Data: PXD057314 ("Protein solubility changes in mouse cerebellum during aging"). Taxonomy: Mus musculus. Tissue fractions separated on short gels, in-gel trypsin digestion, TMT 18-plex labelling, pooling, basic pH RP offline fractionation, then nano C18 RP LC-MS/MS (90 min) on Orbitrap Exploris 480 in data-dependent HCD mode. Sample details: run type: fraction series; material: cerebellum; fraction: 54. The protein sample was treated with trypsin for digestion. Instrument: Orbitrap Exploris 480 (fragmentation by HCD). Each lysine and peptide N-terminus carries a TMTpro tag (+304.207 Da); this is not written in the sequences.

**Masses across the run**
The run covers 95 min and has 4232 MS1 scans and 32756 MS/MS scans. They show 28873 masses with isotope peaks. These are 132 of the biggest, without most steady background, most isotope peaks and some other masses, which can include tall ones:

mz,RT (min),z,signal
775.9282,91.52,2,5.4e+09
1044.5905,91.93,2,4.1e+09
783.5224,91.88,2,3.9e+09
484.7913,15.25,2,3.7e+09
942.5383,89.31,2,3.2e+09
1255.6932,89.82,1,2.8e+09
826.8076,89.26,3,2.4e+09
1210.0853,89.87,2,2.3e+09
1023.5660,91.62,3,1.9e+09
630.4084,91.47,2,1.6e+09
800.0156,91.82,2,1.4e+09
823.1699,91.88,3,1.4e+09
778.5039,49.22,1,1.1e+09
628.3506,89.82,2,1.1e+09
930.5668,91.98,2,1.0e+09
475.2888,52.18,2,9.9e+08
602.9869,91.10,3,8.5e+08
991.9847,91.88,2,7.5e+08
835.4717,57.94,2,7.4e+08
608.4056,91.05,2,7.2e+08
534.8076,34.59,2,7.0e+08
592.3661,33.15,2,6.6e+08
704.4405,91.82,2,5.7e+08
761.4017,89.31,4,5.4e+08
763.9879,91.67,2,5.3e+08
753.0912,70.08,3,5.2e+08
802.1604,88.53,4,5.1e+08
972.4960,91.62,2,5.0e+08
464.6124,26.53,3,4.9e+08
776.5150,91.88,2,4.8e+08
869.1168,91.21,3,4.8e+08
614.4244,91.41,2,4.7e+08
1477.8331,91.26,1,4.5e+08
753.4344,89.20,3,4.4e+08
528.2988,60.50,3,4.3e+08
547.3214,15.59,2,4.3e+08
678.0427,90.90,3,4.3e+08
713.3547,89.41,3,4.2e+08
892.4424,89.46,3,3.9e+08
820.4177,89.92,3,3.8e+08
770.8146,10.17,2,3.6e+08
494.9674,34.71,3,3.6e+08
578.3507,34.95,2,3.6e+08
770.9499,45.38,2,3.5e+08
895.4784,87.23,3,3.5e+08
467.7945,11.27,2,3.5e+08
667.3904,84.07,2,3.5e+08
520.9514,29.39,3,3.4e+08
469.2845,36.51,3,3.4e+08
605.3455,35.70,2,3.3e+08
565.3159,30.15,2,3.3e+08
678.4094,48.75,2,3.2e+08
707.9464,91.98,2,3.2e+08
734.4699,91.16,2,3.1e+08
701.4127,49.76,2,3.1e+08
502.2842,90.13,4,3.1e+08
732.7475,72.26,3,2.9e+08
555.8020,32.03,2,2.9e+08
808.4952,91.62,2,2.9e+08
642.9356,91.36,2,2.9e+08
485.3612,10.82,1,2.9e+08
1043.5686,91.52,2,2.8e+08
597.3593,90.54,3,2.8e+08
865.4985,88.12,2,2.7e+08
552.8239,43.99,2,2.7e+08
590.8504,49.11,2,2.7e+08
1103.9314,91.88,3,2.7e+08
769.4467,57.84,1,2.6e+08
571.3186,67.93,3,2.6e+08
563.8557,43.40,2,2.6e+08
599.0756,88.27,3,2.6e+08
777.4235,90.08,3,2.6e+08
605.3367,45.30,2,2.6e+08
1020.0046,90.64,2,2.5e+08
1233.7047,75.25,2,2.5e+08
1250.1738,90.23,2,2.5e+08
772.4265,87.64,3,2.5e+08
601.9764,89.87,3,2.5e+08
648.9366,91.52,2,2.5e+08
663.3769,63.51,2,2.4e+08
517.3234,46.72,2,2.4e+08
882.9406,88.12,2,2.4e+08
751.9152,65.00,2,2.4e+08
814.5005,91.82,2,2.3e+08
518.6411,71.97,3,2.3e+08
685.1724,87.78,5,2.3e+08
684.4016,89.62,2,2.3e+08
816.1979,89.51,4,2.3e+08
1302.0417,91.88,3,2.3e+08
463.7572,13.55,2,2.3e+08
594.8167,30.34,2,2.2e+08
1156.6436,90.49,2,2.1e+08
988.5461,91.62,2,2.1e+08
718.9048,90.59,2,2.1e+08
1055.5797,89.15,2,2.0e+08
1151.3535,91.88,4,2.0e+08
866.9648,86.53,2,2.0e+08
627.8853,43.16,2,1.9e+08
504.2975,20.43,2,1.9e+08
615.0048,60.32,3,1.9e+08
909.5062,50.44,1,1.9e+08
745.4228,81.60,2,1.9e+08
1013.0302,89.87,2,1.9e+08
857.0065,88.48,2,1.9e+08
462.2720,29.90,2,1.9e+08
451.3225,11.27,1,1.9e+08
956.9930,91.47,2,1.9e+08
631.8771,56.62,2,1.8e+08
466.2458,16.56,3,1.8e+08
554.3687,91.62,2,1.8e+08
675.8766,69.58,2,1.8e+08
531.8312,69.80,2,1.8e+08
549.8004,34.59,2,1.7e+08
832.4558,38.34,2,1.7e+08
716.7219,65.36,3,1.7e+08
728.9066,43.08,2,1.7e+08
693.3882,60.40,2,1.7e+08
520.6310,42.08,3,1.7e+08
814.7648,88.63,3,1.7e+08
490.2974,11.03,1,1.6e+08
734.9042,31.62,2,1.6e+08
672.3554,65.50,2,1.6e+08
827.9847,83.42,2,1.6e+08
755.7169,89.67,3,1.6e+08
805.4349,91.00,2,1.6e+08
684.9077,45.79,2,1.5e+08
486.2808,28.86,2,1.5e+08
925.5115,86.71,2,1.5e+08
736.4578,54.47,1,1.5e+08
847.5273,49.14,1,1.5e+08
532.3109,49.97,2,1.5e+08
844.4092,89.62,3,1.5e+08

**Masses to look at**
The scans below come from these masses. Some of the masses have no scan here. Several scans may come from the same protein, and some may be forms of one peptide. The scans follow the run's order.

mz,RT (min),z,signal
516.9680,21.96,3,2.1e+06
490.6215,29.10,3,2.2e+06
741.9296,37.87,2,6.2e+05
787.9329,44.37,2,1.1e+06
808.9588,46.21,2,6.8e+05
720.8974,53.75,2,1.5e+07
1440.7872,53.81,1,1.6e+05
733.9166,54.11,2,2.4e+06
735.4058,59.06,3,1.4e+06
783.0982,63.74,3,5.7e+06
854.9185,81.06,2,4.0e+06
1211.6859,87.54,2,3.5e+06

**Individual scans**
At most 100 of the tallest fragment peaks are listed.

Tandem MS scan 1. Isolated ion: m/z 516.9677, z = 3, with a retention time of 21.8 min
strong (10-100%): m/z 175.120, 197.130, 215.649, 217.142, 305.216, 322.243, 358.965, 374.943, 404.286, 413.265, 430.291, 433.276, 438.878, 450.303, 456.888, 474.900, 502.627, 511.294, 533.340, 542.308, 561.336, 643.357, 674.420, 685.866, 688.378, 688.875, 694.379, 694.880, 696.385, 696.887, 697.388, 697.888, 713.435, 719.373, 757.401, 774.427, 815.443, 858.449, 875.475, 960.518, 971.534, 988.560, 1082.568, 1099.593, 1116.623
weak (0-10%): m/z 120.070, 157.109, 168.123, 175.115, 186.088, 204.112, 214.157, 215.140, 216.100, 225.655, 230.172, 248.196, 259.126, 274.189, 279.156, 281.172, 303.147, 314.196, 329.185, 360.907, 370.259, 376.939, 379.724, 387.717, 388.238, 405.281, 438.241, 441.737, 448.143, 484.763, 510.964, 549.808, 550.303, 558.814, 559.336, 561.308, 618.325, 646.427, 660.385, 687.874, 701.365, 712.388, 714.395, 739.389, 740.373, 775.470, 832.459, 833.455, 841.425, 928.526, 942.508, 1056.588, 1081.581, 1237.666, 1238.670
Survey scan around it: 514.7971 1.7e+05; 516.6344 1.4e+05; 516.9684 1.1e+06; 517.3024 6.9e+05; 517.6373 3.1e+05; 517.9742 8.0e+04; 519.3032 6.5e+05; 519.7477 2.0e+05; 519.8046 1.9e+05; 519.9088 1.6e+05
Explained peaks: 175.12 is y1+ +R; 430.29 is y3+ +VR; 215.65 is y3++; 559.34 is y4+ +E; 660.39 is y5+ +T; 774.43 is y6+ +N; 387.72 is y6++; 875.48 is y7+ +T; 438.24 is y7++; 988.56 is y8+ +L; 1116.62 is y9+ +Q; 558.81 is y9++; 433.28 is b1+ +Q; 561.34 is b2+ +Q; 674.42 is b3+ +L; 775.47 is b4+ +T; 157.11 is y1-H2O+; 314.20 is y2-NH3+; 413.27 is y3-NH3+; 542.31 is y4-NH3+; 643.36 is y5-NH3+; 757.40 is y6-NH3+; 858.45 is y7-NH3+; 971.53 is y8-NH3+; 1099.59 is y9-NH3+; 549.81 is y9-H2O++; 550.30 is y9-NH3++; 405.28 is a1+; 533.34 is a2+; 646.43 is a3+; 510.96 is prec-H2O+++; 511.29 is prec-NH3+++; 197.13 is internal LT-H2O; 215.14 is internal LT; 216.10 is internal TN; 329.19 is internal LTN; 305.22 is intact tag
Peptide call: QQLTNTEVRR (99%)
Protein: Dynamin-like GTPase OPA1, mitochondrial (Opa1, P58281)

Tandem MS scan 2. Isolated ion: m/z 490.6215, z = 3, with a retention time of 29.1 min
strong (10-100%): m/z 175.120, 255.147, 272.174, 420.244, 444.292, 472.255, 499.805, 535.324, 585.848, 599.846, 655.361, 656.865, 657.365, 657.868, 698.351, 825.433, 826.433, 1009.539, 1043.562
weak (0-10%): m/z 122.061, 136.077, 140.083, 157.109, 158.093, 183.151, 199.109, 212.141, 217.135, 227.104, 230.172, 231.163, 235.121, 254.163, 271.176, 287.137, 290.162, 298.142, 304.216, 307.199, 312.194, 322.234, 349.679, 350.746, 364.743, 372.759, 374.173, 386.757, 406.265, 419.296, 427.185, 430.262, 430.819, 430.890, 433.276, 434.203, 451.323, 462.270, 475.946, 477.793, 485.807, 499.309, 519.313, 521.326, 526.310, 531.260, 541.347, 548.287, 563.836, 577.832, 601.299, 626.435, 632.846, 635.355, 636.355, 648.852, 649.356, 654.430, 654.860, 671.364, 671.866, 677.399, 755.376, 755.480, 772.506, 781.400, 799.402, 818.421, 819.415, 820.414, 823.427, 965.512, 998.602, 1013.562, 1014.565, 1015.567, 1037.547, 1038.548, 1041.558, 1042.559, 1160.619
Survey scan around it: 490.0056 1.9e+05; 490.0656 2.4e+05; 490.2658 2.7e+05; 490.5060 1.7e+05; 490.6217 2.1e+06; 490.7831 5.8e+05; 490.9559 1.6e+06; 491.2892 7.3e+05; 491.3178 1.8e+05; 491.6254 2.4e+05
Explained peaks: 175.12 is y1+ +R; 272.17 is y2+ +P; 472.26 is y4+ +AE; 601.30 is y5+ +E; 698.35 is y6+ +P; 349.68 is y6++; 799.40 is y7+ +T; 1009.54 is y9+ +PL; 231.16 is b1++ +R; 772.51 is b4+ +PLT; 386.76 is b4++; 998.60 is b6+ +PE; 499.81 is b6++; 535.32 is b7++ +A; 599.85 is b8++ +E; 157.11 is y1-H2O+; 158.09 is y1-NH3+; 254.16 is y2-H2O+; 255.15 is y2-NH3+; 541.35 is b2-NH3+; 271.18 is b2-NH3++; 654.43 is b3-NH3+; 755.48 is b4-NH3+; 199.11 is internal TP; 227.10 is internal PE; 298.14 is internal PEA; 312.19 is internal PLT; 427.19 is internal PEAE
Peptide call: RPLTPEAEPR (99%)
Protein: Steryl-sulfatase (Sts, P50427)

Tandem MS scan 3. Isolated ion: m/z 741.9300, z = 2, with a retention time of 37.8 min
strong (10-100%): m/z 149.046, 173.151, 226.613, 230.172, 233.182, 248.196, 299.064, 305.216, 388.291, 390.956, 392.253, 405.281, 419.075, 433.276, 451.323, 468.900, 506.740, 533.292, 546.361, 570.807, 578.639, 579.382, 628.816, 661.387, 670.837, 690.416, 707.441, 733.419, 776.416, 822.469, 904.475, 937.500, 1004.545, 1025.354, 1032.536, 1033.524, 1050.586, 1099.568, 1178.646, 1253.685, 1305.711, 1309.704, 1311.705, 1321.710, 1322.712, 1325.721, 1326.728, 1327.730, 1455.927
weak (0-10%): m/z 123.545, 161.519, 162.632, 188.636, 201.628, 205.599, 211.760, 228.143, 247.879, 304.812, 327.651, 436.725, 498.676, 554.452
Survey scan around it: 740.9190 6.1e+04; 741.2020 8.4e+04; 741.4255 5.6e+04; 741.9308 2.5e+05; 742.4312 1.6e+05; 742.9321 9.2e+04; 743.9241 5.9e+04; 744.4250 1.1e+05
Explained peaks: 451.32 is y1+ +K; 579.38 is y2+ +Q; 707.44 is y3+ +Q; 822.47 is y4+ +D; 937.50 is y5+ +D; 1050.59 is y6+ +I; 433.28 is b1+ +Q; 546.36 is b2+ +I; 661.39 is b3+ +D; 776.42 is b4+ +D; 904.48 is b5+ +Q; 1032.54 is b6+ +Q; 690.42 is y3-NH3+; 405.28 is a1+; 1004.55 is a6+; 733.42 is prec-NH3++; 305.22 is intact tag
Peptide call: QIDDQQK (99%)
Protein: Serine/threonine-protein kinase tousled-like 1 (Tlk1, Q8C0V0)

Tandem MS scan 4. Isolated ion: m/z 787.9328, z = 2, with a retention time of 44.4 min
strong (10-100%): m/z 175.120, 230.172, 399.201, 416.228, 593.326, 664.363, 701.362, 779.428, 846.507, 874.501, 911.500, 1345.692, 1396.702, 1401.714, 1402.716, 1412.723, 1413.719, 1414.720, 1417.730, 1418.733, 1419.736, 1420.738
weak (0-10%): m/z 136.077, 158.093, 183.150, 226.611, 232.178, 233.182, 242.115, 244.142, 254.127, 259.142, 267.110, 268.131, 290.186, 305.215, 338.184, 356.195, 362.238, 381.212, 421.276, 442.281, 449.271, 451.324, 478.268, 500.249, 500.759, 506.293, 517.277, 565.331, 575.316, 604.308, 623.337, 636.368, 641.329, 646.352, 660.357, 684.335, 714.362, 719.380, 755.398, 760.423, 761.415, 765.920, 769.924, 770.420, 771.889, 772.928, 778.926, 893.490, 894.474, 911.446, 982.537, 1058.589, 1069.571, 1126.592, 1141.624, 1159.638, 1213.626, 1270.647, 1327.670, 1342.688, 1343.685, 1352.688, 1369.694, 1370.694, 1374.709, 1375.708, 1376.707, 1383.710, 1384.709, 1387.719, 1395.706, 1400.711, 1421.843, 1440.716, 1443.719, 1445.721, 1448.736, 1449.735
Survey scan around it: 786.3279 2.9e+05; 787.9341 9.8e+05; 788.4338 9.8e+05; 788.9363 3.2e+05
Explained peaks: 175.12 is y1+ +R; 416.23 is y4+ +PGS; 517.28 is y5+ +T; 604.31 is y6+ +S; 701.36 is y7+ +P; 911.50 is y9+ +PL; 982.54 is y10+ +A; 1069.57 is y11+ +S; 1126.59 is y12+ +G; 1213.63 is y13+ +S; 362.24 is b1+ +G; 449.27 is b2+ +S; 506.29 is b3+ +G; 593.33 is b4+ +S; 664.36 is b5+ +A; 761.42 is b6+ +P; 874.50 is b7+ +L; 1058.59 is b9+ +PS; 1159.64 is b10+ +T; 158.09 is y1-NH3+; 244.14 is y2-H2O+; 399.20 is y4-NH3+; 500.25 is y5-NH3+; 684.34 is y7-NH3+; 893.49 is y9-H2O+; 894.47 is y9-NH3+; 575.32 is b4-H2O+; 646.35 is b5-H2O+; 1141.62 is b10-H2O+; 421.28 is a2+; 565.33 is a4+; 636.37 is a5+; 846.51 is a7+; 778.93 is prec-H2O++; 242.12 is internal PGS; 305.22 is intact tag
Peptide call: GSGSAPLPSTPGSR (99%)
Protein: Protein phosphatase 1 regulatory subunit (Ppp1r3d, A2AJW4)

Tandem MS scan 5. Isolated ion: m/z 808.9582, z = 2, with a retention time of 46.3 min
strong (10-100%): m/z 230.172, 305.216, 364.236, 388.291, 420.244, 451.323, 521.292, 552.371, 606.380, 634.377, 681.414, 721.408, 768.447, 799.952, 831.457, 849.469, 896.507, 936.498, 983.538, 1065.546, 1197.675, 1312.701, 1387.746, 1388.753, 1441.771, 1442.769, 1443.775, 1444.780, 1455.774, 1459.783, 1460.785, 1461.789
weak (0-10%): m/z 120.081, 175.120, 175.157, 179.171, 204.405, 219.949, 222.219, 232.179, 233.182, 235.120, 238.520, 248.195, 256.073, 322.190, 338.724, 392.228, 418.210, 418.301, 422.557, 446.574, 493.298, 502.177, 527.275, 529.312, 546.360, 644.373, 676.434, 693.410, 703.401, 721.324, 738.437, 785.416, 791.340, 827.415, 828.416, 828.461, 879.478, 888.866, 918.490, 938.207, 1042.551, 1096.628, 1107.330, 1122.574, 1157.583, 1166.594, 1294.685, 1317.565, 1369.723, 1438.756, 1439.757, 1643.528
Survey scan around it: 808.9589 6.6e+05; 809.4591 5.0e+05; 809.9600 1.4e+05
Explained peaks: 451.32 is y1+ +K; 552.37 is y2+ +T; 681.41 is y3+ +E; 768.45 is y4+ +S; 896.51 is y5+ +Q; 983.54 is y6+ +S; 1096.63 is y7+ +L; 1197.68 is y8+ +T; 420.24 is b1+ +D; 521.29 is b2+ +T; 634.38 is b3+ +L; 721.41 is b4+ +S; 849.47 is b5+ +Q; 936.50 is b6+ +S; 1065.55 is b7+ +E; 1166.59 is b8+ +T; 879.48 is y5-NH3+; 703.40 is b4-H2O+; 831.46 is b5-H2O+; 918.49 is b6-H2O+; 493.30 is a2+; 606.38 is a3+; 693.41 is a4+; 799.95 is prec-H2O++; 305.22 is intact tag
Peptide call: DTLSQSETK (99%)
Protein: Nucleoprotein TPR (Tpr, F6ZDS4)

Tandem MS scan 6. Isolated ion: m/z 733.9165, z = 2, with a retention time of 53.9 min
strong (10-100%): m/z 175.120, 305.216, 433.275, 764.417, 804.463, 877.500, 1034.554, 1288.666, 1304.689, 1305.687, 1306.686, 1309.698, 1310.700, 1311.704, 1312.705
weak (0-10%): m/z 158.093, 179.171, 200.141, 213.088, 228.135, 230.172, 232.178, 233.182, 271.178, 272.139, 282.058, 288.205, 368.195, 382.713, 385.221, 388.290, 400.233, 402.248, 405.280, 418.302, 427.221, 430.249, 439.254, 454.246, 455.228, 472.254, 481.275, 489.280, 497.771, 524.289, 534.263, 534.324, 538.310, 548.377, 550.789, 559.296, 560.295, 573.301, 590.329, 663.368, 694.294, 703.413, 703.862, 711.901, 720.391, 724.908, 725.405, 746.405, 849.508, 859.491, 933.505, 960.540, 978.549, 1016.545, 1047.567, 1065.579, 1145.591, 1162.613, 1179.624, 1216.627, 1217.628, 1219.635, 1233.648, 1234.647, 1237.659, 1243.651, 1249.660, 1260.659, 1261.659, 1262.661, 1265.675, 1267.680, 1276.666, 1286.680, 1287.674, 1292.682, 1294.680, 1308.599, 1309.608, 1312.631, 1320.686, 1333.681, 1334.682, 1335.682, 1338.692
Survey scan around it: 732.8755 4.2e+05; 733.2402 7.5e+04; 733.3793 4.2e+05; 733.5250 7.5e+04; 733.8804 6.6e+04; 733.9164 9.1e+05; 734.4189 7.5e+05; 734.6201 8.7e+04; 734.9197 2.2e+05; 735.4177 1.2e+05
Explained peaks: 175.12 is y1+ +R; 288.21 is y2+ +L; 402.25 is y3+ +N; 489.28 is y4+ +S; 590.33 is y5+ +T; 703.41 is y6+ +L; 804.46 is y7+ +T; 933.51 is y8+ +E; 1034.55 is y9+ +T; 433.28 is b1+ +Q; 534.32 is b2+ +T; 663.37 is b3+ +E; 764.42 is b4+ +T; 877.50 is b5+ +L; 978.55 is b6+ +T; 1065.58 is b7+ +S; 1179.62 is b8+ +N; 158.09 is y1-NH3+; 271.18 is y2-NH3+; 385.22 is y3-NH3+; 472.25 is y4-NH3+; 573.30 is y5-NH3+; 1016.55 is y9-H2O+; 746.41 is b4-H2O+; 859.49 is b5-H2O+; 960.54 is b6-H2O+; 1047.57 is b7-H2O+; 405.28 is a1+; 849.51 is a5+; 724.91 is prec-H2O++; 725.41 is prec-NH3++; 305.22 is intact tag
Peptide call: QTETLTSNLR (99%)
Protein: Zinc finger and BTB domain-containing protein 20 (Zbtb20, Q8K0L9)

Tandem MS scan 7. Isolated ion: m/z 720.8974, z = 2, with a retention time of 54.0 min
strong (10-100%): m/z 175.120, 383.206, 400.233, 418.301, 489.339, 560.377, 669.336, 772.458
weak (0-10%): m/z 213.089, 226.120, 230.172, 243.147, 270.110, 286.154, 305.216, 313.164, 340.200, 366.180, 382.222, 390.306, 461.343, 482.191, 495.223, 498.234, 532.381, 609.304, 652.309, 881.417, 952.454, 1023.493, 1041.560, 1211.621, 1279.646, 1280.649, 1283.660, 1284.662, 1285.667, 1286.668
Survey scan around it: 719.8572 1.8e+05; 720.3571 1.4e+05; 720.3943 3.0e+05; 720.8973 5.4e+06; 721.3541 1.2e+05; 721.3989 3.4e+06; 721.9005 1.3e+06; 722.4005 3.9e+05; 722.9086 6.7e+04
Explained peaks: 175.12 is y1+ +R; 400.23 is y3+ +PQ; 669.34 is y6+ +PGD; 881.42 is y8+ +PD; 952.45 is y9+ +A; 1023.49 is y10+ +A; 418.30 is b1+ +L; 489.34 is b2+ +A; 560.38 is b3+ +A; 772.46 is b5+ +PD; 1041.56 is b8+ +PGD; 286.15 is y2-NH3+; 382.22 is y3-H2O+; 383.21 is y3-NH3+; 498.23 is y4-NH3+; 652.31 is y6-NH3+; 390.31 is a1+; 461.34 is a2+; 532.38 is a3+; 213.09 is internal PD; 226.12 is internal PQ; 270.11 is internal DPG; 482.19 is internal PDPGD; 495.22 is internal PGDPQ; 305.22 is intact tag
Peptide call: LAAPDPGDPQR (99%)
Protein: PRA1 family protein 2 (Praf2, Q9JIG8)

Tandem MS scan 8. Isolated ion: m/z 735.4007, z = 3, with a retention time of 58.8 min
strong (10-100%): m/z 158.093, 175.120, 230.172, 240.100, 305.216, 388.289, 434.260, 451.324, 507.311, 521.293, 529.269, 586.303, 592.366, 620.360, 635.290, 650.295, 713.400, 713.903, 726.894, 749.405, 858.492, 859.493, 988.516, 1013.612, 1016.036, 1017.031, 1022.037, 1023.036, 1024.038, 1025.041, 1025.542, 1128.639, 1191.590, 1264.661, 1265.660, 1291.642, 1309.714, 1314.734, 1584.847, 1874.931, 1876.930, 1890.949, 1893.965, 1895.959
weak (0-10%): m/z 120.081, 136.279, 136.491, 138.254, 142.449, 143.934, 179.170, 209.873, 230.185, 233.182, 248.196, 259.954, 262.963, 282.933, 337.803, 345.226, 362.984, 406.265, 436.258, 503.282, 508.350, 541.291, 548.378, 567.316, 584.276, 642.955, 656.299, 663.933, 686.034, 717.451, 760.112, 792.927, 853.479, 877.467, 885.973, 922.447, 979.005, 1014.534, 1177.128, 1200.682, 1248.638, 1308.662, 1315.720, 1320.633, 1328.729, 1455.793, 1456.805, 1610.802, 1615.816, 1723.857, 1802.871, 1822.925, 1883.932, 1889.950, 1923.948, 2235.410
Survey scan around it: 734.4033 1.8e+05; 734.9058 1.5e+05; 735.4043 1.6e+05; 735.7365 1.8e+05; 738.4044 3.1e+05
Explained peaks: 175.12 is y1+ +R; 1013.61 is y6+; 507.31 is y6++; 1128.64 is y7+ +D; 1455.79 is y10+ +QQA; 1584.85 is y11+ +E; 792.93 is y11++; 885.97 is y13++ +SV; 434.26 is b1+ +E; 521.29 is b2+ +S; 620.36 is b3+ +V; 749.41 is b4+ +E; 877.47 is b5+ +Q; 1191.59 is b8+ +QAD; 158.09 is y1-NH3+; 503.28 is b2-H2O+; 406.27 is a1+; 592.37 is a3+; 120.08 is imm. F; 305.22 is intact tag; 1456.81 is y10+ isotope
Peptide call: ESVEQQADSFKATR (99%)
Protein: Dynamin-like GTPase OPA1, mitochondrial (Opa1, P58281)

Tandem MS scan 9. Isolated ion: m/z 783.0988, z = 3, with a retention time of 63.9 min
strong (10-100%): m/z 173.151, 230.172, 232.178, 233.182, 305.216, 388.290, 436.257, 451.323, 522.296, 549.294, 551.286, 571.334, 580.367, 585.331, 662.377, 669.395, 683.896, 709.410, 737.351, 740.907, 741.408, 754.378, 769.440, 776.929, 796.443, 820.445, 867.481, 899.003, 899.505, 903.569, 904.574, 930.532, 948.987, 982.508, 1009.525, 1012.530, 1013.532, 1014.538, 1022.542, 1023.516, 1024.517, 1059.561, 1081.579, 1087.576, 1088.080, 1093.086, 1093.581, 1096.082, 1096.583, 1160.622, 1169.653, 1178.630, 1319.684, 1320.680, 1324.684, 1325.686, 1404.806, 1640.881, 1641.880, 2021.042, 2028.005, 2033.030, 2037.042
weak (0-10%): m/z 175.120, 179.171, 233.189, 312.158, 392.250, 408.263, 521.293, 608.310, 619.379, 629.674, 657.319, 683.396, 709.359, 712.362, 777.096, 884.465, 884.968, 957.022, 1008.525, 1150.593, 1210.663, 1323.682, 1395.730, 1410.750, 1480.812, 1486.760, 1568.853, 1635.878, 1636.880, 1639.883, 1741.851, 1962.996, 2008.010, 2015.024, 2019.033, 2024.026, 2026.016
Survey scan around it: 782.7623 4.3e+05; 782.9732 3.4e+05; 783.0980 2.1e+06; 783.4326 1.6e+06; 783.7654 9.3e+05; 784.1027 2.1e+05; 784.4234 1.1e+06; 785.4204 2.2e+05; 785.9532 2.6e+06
Explained peaks: 451.32 is y1+ +K; 580.37 is y2+ +E; 709.41 is y3+ +E; 796.44 is y4+ +S; 867.48 is y5+ +A; 982.51 is y6+ +D; 1081.58 is y7+ +V; 1178.63 is y8+ +P; 899.00 is y11++ +GEK; 436.26 is b1+ +M; 551.29 is b2+ +D; 608.31 is b3+ +G; 737.35 is b4+ +E; 1169.65 is b5+ +K; 585.33 is b5++; 683.40 is b7++ +PV; 1480.81 is b8+ +D; 740.91 is b8++; 884.47 is b11++ +ASE; 948.99 is b12++ +E; 1160.62 is y8-H2O+; 408.26 is a1+; 709.36 is a4+; 777.10 is prec-H2O+++; 312.16 is internal PVD; 619.38 is internal GEK; 305.22 is intact tag; 683.90 is b7++ isotope; 741.41 is b8++ isotope; 884.97 is b11++ isotope; 899.51 is y11++ isotope
Peptide call: MDGEKPVDASEEK (99%)
Protein: Threonine--tRNA ligase 1, cytoplasmic (Tars1, Q9D0R2)

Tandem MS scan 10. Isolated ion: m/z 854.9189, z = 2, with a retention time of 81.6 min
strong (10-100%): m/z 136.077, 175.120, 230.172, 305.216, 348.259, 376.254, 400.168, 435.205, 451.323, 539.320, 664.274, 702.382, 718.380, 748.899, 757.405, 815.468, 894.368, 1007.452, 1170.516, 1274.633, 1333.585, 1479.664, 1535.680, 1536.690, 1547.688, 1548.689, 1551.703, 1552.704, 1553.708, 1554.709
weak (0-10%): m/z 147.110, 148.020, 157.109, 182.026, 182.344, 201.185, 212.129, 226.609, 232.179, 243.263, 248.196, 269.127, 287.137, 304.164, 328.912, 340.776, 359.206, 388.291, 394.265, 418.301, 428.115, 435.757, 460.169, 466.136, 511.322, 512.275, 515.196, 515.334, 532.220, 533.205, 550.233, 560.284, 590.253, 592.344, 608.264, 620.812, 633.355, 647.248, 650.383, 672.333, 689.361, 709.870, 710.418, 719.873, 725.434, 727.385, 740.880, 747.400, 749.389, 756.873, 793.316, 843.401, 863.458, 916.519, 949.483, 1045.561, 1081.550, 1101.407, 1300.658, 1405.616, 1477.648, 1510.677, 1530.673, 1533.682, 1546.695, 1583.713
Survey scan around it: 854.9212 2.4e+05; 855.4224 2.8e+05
Explained peaks: 175.12 is y1+ +R; 304.16 is y2+ +E; 435.21 is y3+ +M; 550.23 is y4+ +D; 664.27 is y5+ +N; 793.32 is y6+ +E; 894.37 is y7+ +T; 1007.45 is y8+ +L; 1170.52 is y9+ +Y; 1333.59 is y10+ +Y; 376.25 is b1+ +A; 539.32 is b2+ +Y; 702.38 is b3+ +Y; 815.47 is b4+ +L; 916.52 is b5+ +T; 1045.56 is b6+ +E; 1274.63 is b8+ +ND; 157.11 is y1-H2O+; 287.14 is y2-NH3+; 532.22 is y4-H2O+; 533.21 is y4-NH3+; 647.25 is y5-NH3+; 348.26 is a1+; 511.32 is a2+; 460.17 is internal TEND; 136.08 is imm. Y; 305.22 is intact tag
Peptide call: AYYLTENDMER (99%)
Protein: Syndetin (Vps50, Q8CI71)

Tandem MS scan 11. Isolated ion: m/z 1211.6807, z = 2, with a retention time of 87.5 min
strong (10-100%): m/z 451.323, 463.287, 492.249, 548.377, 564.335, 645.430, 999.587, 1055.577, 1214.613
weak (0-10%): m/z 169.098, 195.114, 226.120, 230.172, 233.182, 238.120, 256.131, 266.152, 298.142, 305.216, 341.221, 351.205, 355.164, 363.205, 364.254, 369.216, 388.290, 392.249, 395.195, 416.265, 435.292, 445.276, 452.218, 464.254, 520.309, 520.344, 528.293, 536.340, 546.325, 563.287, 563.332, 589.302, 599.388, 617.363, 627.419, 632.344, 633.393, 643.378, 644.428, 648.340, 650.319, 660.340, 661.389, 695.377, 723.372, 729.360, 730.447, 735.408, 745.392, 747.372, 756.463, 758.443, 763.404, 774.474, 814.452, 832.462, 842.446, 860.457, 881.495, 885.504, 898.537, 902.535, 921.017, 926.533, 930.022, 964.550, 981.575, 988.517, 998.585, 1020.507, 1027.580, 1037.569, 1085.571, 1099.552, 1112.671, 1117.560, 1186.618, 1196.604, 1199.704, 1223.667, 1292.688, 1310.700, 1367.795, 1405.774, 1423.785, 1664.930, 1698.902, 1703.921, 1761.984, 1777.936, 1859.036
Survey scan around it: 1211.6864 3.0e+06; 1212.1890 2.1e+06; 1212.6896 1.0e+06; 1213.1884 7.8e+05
Explained peaks: 451.32 is y1+ +K; 548.38 is y2+ +P; 645.43 is y3+ +P; 774.47 is y4+ +E; 902.54 is y5+ +Q; 999.59 is y6+ +P; 1112.67 is y7+ +L; 1199.70 is y8+ +S; 1367.80 is y10+ +PA; 1664.93 is y13+ +PAE; 1761.98 is y14+ +P; 881.50 is y14++; 1859.04 is y15+ +P; 930.02 is y15++; 392.25 is b1+ +S; 463.29 is b2+ +A; 564.34 is b3+ +T; 661.39 is b4+ +P; 758.44 is b5+ +P; 926.53 is b7+ +PA; 1055.58 is b8+ +E; 1223.67 is b10+ +PA; 1310.70 is b11+ +S; 1423.79 is b12+ +L; 1777.94 is b15+ +PQE; 627.42 is y3-H2O+; 756.46 is y4-H2O+; 885.50 is y5-NH3+; 981.58 is y6-H2O+; 921.02 is y15-H2O++; 445.28 is b2-H2O+; 546.33 is b3-H2O+; 643.38 is b4-H2O+; 1037.57 is b8-H2O+; 1292.69 is b11-H2O+; 1405.77 is b12-H2O+; 364.25 is a1+; 435.29 is a2+; 536.34 is a3+; 633.39 is a4+; 730.45 is a5+; 898.54 is a7+; 1027.58 is a8+; 169.10 is internal PA; 195.11 is internal PP; 226.12 is internal PQ; 238.12 is internal PAS-H2O; 256.13 is internal PAS; 266.15 is internal PPA; 298.14 is internal PAE; 355.16 is internal PQE; 363.21 is internal PPPA; 369.22 is internal PASL; 395.20 is internal PPAE; 452.22 is internal PQEP; 492.25 is internal PPPAE; 563.29 is internal PPAEPA; 589.30 is internal PPPAEP; 305.22 is intact tag
Peptide call: SATPPPAEPASLPQEPPK (90%)
Protein: Ras GTPase-activating protein-binding protein 2 (G3bp2, P97379)

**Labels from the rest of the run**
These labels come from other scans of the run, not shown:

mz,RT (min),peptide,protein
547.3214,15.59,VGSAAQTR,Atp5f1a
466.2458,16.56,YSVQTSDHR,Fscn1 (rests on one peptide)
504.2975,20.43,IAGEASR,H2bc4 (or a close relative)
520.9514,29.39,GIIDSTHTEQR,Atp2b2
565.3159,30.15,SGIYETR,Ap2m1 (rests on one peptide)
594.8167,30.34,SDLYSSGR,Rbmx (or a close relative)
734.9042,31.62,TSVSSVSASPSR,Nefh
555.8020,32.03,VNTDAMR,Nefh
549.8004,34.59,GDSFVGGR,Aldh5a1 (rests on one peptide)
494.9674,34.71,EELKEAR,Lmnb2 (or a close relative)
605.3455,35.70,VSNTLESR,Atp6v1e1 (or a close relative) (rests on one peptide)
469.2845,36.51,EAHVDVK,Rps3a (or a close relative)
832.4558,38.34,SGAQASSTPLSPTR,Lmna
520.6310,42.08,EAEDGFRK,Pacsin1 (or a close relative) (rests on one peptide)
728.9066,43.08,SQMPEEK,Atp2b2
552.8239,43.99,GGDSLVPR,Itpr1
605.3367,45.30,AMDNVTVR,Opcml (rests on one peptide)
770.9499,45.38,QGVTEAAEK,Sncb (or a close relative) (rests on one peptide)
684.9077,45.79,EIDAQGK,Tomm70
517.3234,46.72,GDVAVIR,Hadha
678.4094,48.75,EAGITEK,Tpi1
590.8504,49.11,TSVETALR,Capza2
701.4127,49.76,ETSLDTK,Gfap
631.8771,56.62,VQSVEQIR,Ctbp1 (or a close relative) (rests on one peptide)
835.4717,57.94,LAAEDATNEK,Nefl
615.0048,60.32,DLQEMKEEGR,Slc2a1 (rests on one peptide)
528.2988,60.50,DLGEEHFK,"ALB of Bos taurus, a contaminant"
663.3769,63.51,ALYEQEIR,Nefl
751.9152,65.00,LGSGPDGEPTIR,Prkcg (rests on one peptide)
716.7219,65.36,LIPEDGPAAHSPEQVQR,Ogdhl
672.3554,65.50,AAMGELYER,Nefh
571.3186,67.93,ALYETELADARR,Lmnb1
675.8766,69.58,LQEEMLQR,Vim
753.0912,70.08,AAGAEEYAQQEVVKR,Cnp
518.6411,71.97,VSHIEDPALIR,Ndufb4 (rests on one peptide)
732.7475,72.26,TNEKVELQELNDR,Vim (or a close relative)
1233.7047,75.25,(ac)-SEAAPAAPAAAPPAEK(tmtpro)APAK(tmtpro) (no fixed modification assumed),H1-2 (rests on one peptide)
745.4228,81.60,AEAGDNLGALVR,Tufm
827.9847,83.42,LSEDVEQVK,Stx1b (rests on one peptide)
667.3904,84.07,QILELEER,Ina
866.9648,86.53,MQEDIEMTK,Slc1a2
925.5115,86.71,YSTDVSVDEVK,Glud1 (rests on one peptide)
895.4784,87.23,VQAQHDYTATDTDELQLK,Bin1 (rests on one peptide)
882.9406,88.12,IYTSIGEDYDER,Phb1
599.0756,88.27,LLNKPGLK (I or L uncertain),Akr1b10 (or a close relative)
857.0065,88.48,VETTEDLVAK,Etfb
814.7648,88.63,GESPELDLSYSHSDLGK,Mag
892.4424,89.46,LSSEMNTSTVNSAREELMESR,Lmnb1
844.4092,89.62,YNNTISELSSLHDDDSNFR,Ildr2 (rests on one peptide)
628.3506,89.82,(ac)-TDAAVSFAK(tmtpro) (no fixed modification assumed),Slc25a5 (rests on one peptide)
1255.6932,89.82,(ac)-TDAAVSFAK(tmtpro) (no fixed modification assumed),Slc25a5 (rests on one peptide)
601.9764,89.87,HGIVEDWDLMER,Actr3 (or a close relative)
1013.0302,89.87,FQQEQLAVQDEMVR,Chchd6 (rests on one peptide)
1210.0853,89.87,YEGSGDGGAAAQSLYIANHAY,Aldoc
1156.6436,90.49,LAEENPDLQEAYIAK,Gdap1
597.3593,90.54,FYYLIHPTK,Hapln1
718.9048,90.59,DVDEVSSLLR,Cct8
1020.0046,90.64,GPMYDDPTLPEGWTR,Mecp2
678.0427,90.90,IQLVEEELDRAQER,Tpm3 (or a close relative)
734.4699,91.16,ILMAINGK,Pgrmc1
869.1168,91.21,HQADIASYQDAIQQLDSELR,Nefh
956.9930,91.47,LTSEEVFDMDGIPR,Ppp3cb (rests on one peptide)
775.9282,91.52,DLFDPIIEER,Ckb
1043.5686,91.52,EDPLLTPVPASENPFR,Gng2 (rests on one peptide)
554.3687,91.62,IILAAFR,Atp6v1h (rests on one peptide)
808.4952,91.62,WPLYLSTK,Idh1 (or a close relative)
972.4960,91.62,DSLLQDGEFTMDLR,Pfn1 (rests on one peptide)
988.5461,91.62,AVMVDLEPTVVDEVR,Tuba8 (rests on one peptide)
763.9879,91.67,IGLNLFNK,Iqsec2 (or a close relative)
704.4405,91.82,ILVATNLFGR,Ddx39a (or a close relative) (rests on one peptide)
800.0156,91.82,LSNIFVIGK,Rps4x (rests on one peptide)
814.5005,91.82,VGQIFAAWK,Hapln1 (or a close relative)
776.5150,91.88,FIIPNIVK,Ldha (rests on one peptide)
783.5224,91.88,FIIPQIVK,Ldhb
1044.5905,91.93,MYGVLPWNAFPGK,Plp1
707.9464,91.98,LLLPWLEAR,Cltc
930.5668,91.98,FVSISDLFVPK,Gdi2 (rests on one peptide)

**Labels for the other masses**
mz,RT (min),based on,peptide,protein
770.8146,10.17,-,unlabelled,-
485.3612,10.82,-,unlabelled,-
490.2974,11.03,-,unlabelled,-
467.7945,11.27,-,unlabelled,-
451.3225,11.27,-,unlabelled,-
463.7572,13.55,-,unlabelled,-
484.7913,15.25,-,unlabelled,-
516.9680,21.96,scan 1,QQLTNTEVRR,Opa1
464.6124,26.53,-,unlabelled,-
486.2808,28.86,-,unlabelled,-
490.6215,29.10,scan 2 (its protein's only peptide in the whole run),RPLTPEAEPR,Sts (rests on one peptide)
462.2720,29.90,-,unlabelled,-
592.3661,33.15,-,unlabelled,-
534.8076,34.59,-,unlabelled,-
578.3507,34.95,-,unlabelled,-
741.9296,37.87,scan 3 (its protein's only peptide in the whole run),QIDDQQK,Tlk1 (rests on one peptide)
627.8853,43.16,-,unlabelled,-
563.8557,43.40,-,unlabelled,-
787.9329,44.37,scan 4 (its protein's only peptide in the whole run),GSGSAPLPSTPGSR,Ppp1r3d (rests on one peptide)
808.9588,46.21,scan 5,DTLSQSETK,Tpr
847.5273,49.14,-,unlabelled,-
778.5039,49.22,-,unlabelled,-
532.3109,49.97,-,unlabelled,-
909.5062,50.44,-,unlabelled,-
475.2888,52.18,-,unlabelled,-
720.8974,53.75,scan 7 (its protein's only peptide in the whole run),LAAPDPGDPQR,Praf2 (rests on one peptide)
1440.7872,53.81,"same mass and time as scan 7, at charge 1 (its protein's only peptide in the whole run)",LAAPDPGDPQR,Praf2 (rests on one peptide)
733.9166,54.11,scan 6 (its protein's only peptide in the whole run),QTETLTSNLR,Zbtb20 (rests on one peptide)
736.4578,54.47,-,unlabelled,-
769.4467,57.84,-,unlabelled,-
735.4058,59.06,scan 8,ESVEQQADSFKATR,Opa1
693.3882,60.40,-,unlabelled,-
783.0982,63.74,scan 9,MDGEKPVDASEEK,Tars1
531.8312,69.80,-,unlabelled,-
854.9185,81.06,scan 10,AYYLTENDMER,Vps50
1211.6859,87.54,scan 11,SATPPPAEPASLPQEPPK,G3bp2
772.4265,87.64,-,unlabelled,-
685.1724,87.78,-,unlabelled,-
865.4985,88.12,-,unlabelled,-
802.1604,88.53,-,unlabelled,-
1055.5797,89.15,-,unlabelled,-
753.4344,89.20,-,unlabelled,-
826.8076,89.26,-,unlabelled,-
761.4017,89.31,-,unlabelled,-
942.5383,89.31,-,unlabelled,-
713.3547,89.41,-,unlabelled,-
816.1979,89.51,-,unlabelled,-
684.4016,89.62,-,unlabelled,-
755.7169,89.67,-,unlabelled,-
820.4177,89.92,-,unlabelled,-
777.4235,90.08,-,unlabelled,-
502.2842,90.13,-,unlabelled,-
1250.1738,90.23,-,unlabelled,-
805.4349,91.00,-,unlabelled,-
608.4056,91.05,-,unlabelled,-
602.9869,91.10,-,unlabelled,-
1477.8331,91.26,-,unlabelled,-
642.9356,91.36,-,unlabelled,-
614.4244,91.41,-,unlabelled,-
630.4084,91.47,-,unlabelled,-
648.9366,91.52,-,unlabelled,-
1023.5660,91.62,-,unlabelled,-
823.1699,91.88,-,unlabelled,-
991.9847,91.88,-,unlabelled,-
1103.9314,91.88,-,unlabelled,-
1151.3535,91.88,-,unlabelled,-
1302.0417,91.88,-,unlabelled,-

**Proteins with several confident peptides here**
- Scans 1 and 8: 2 peptides of Dynamin-like GTPase OPA1, mitochondrial (Opa1, P58281). These scans cover residues 558-571 and 896-905 of its 960 residues.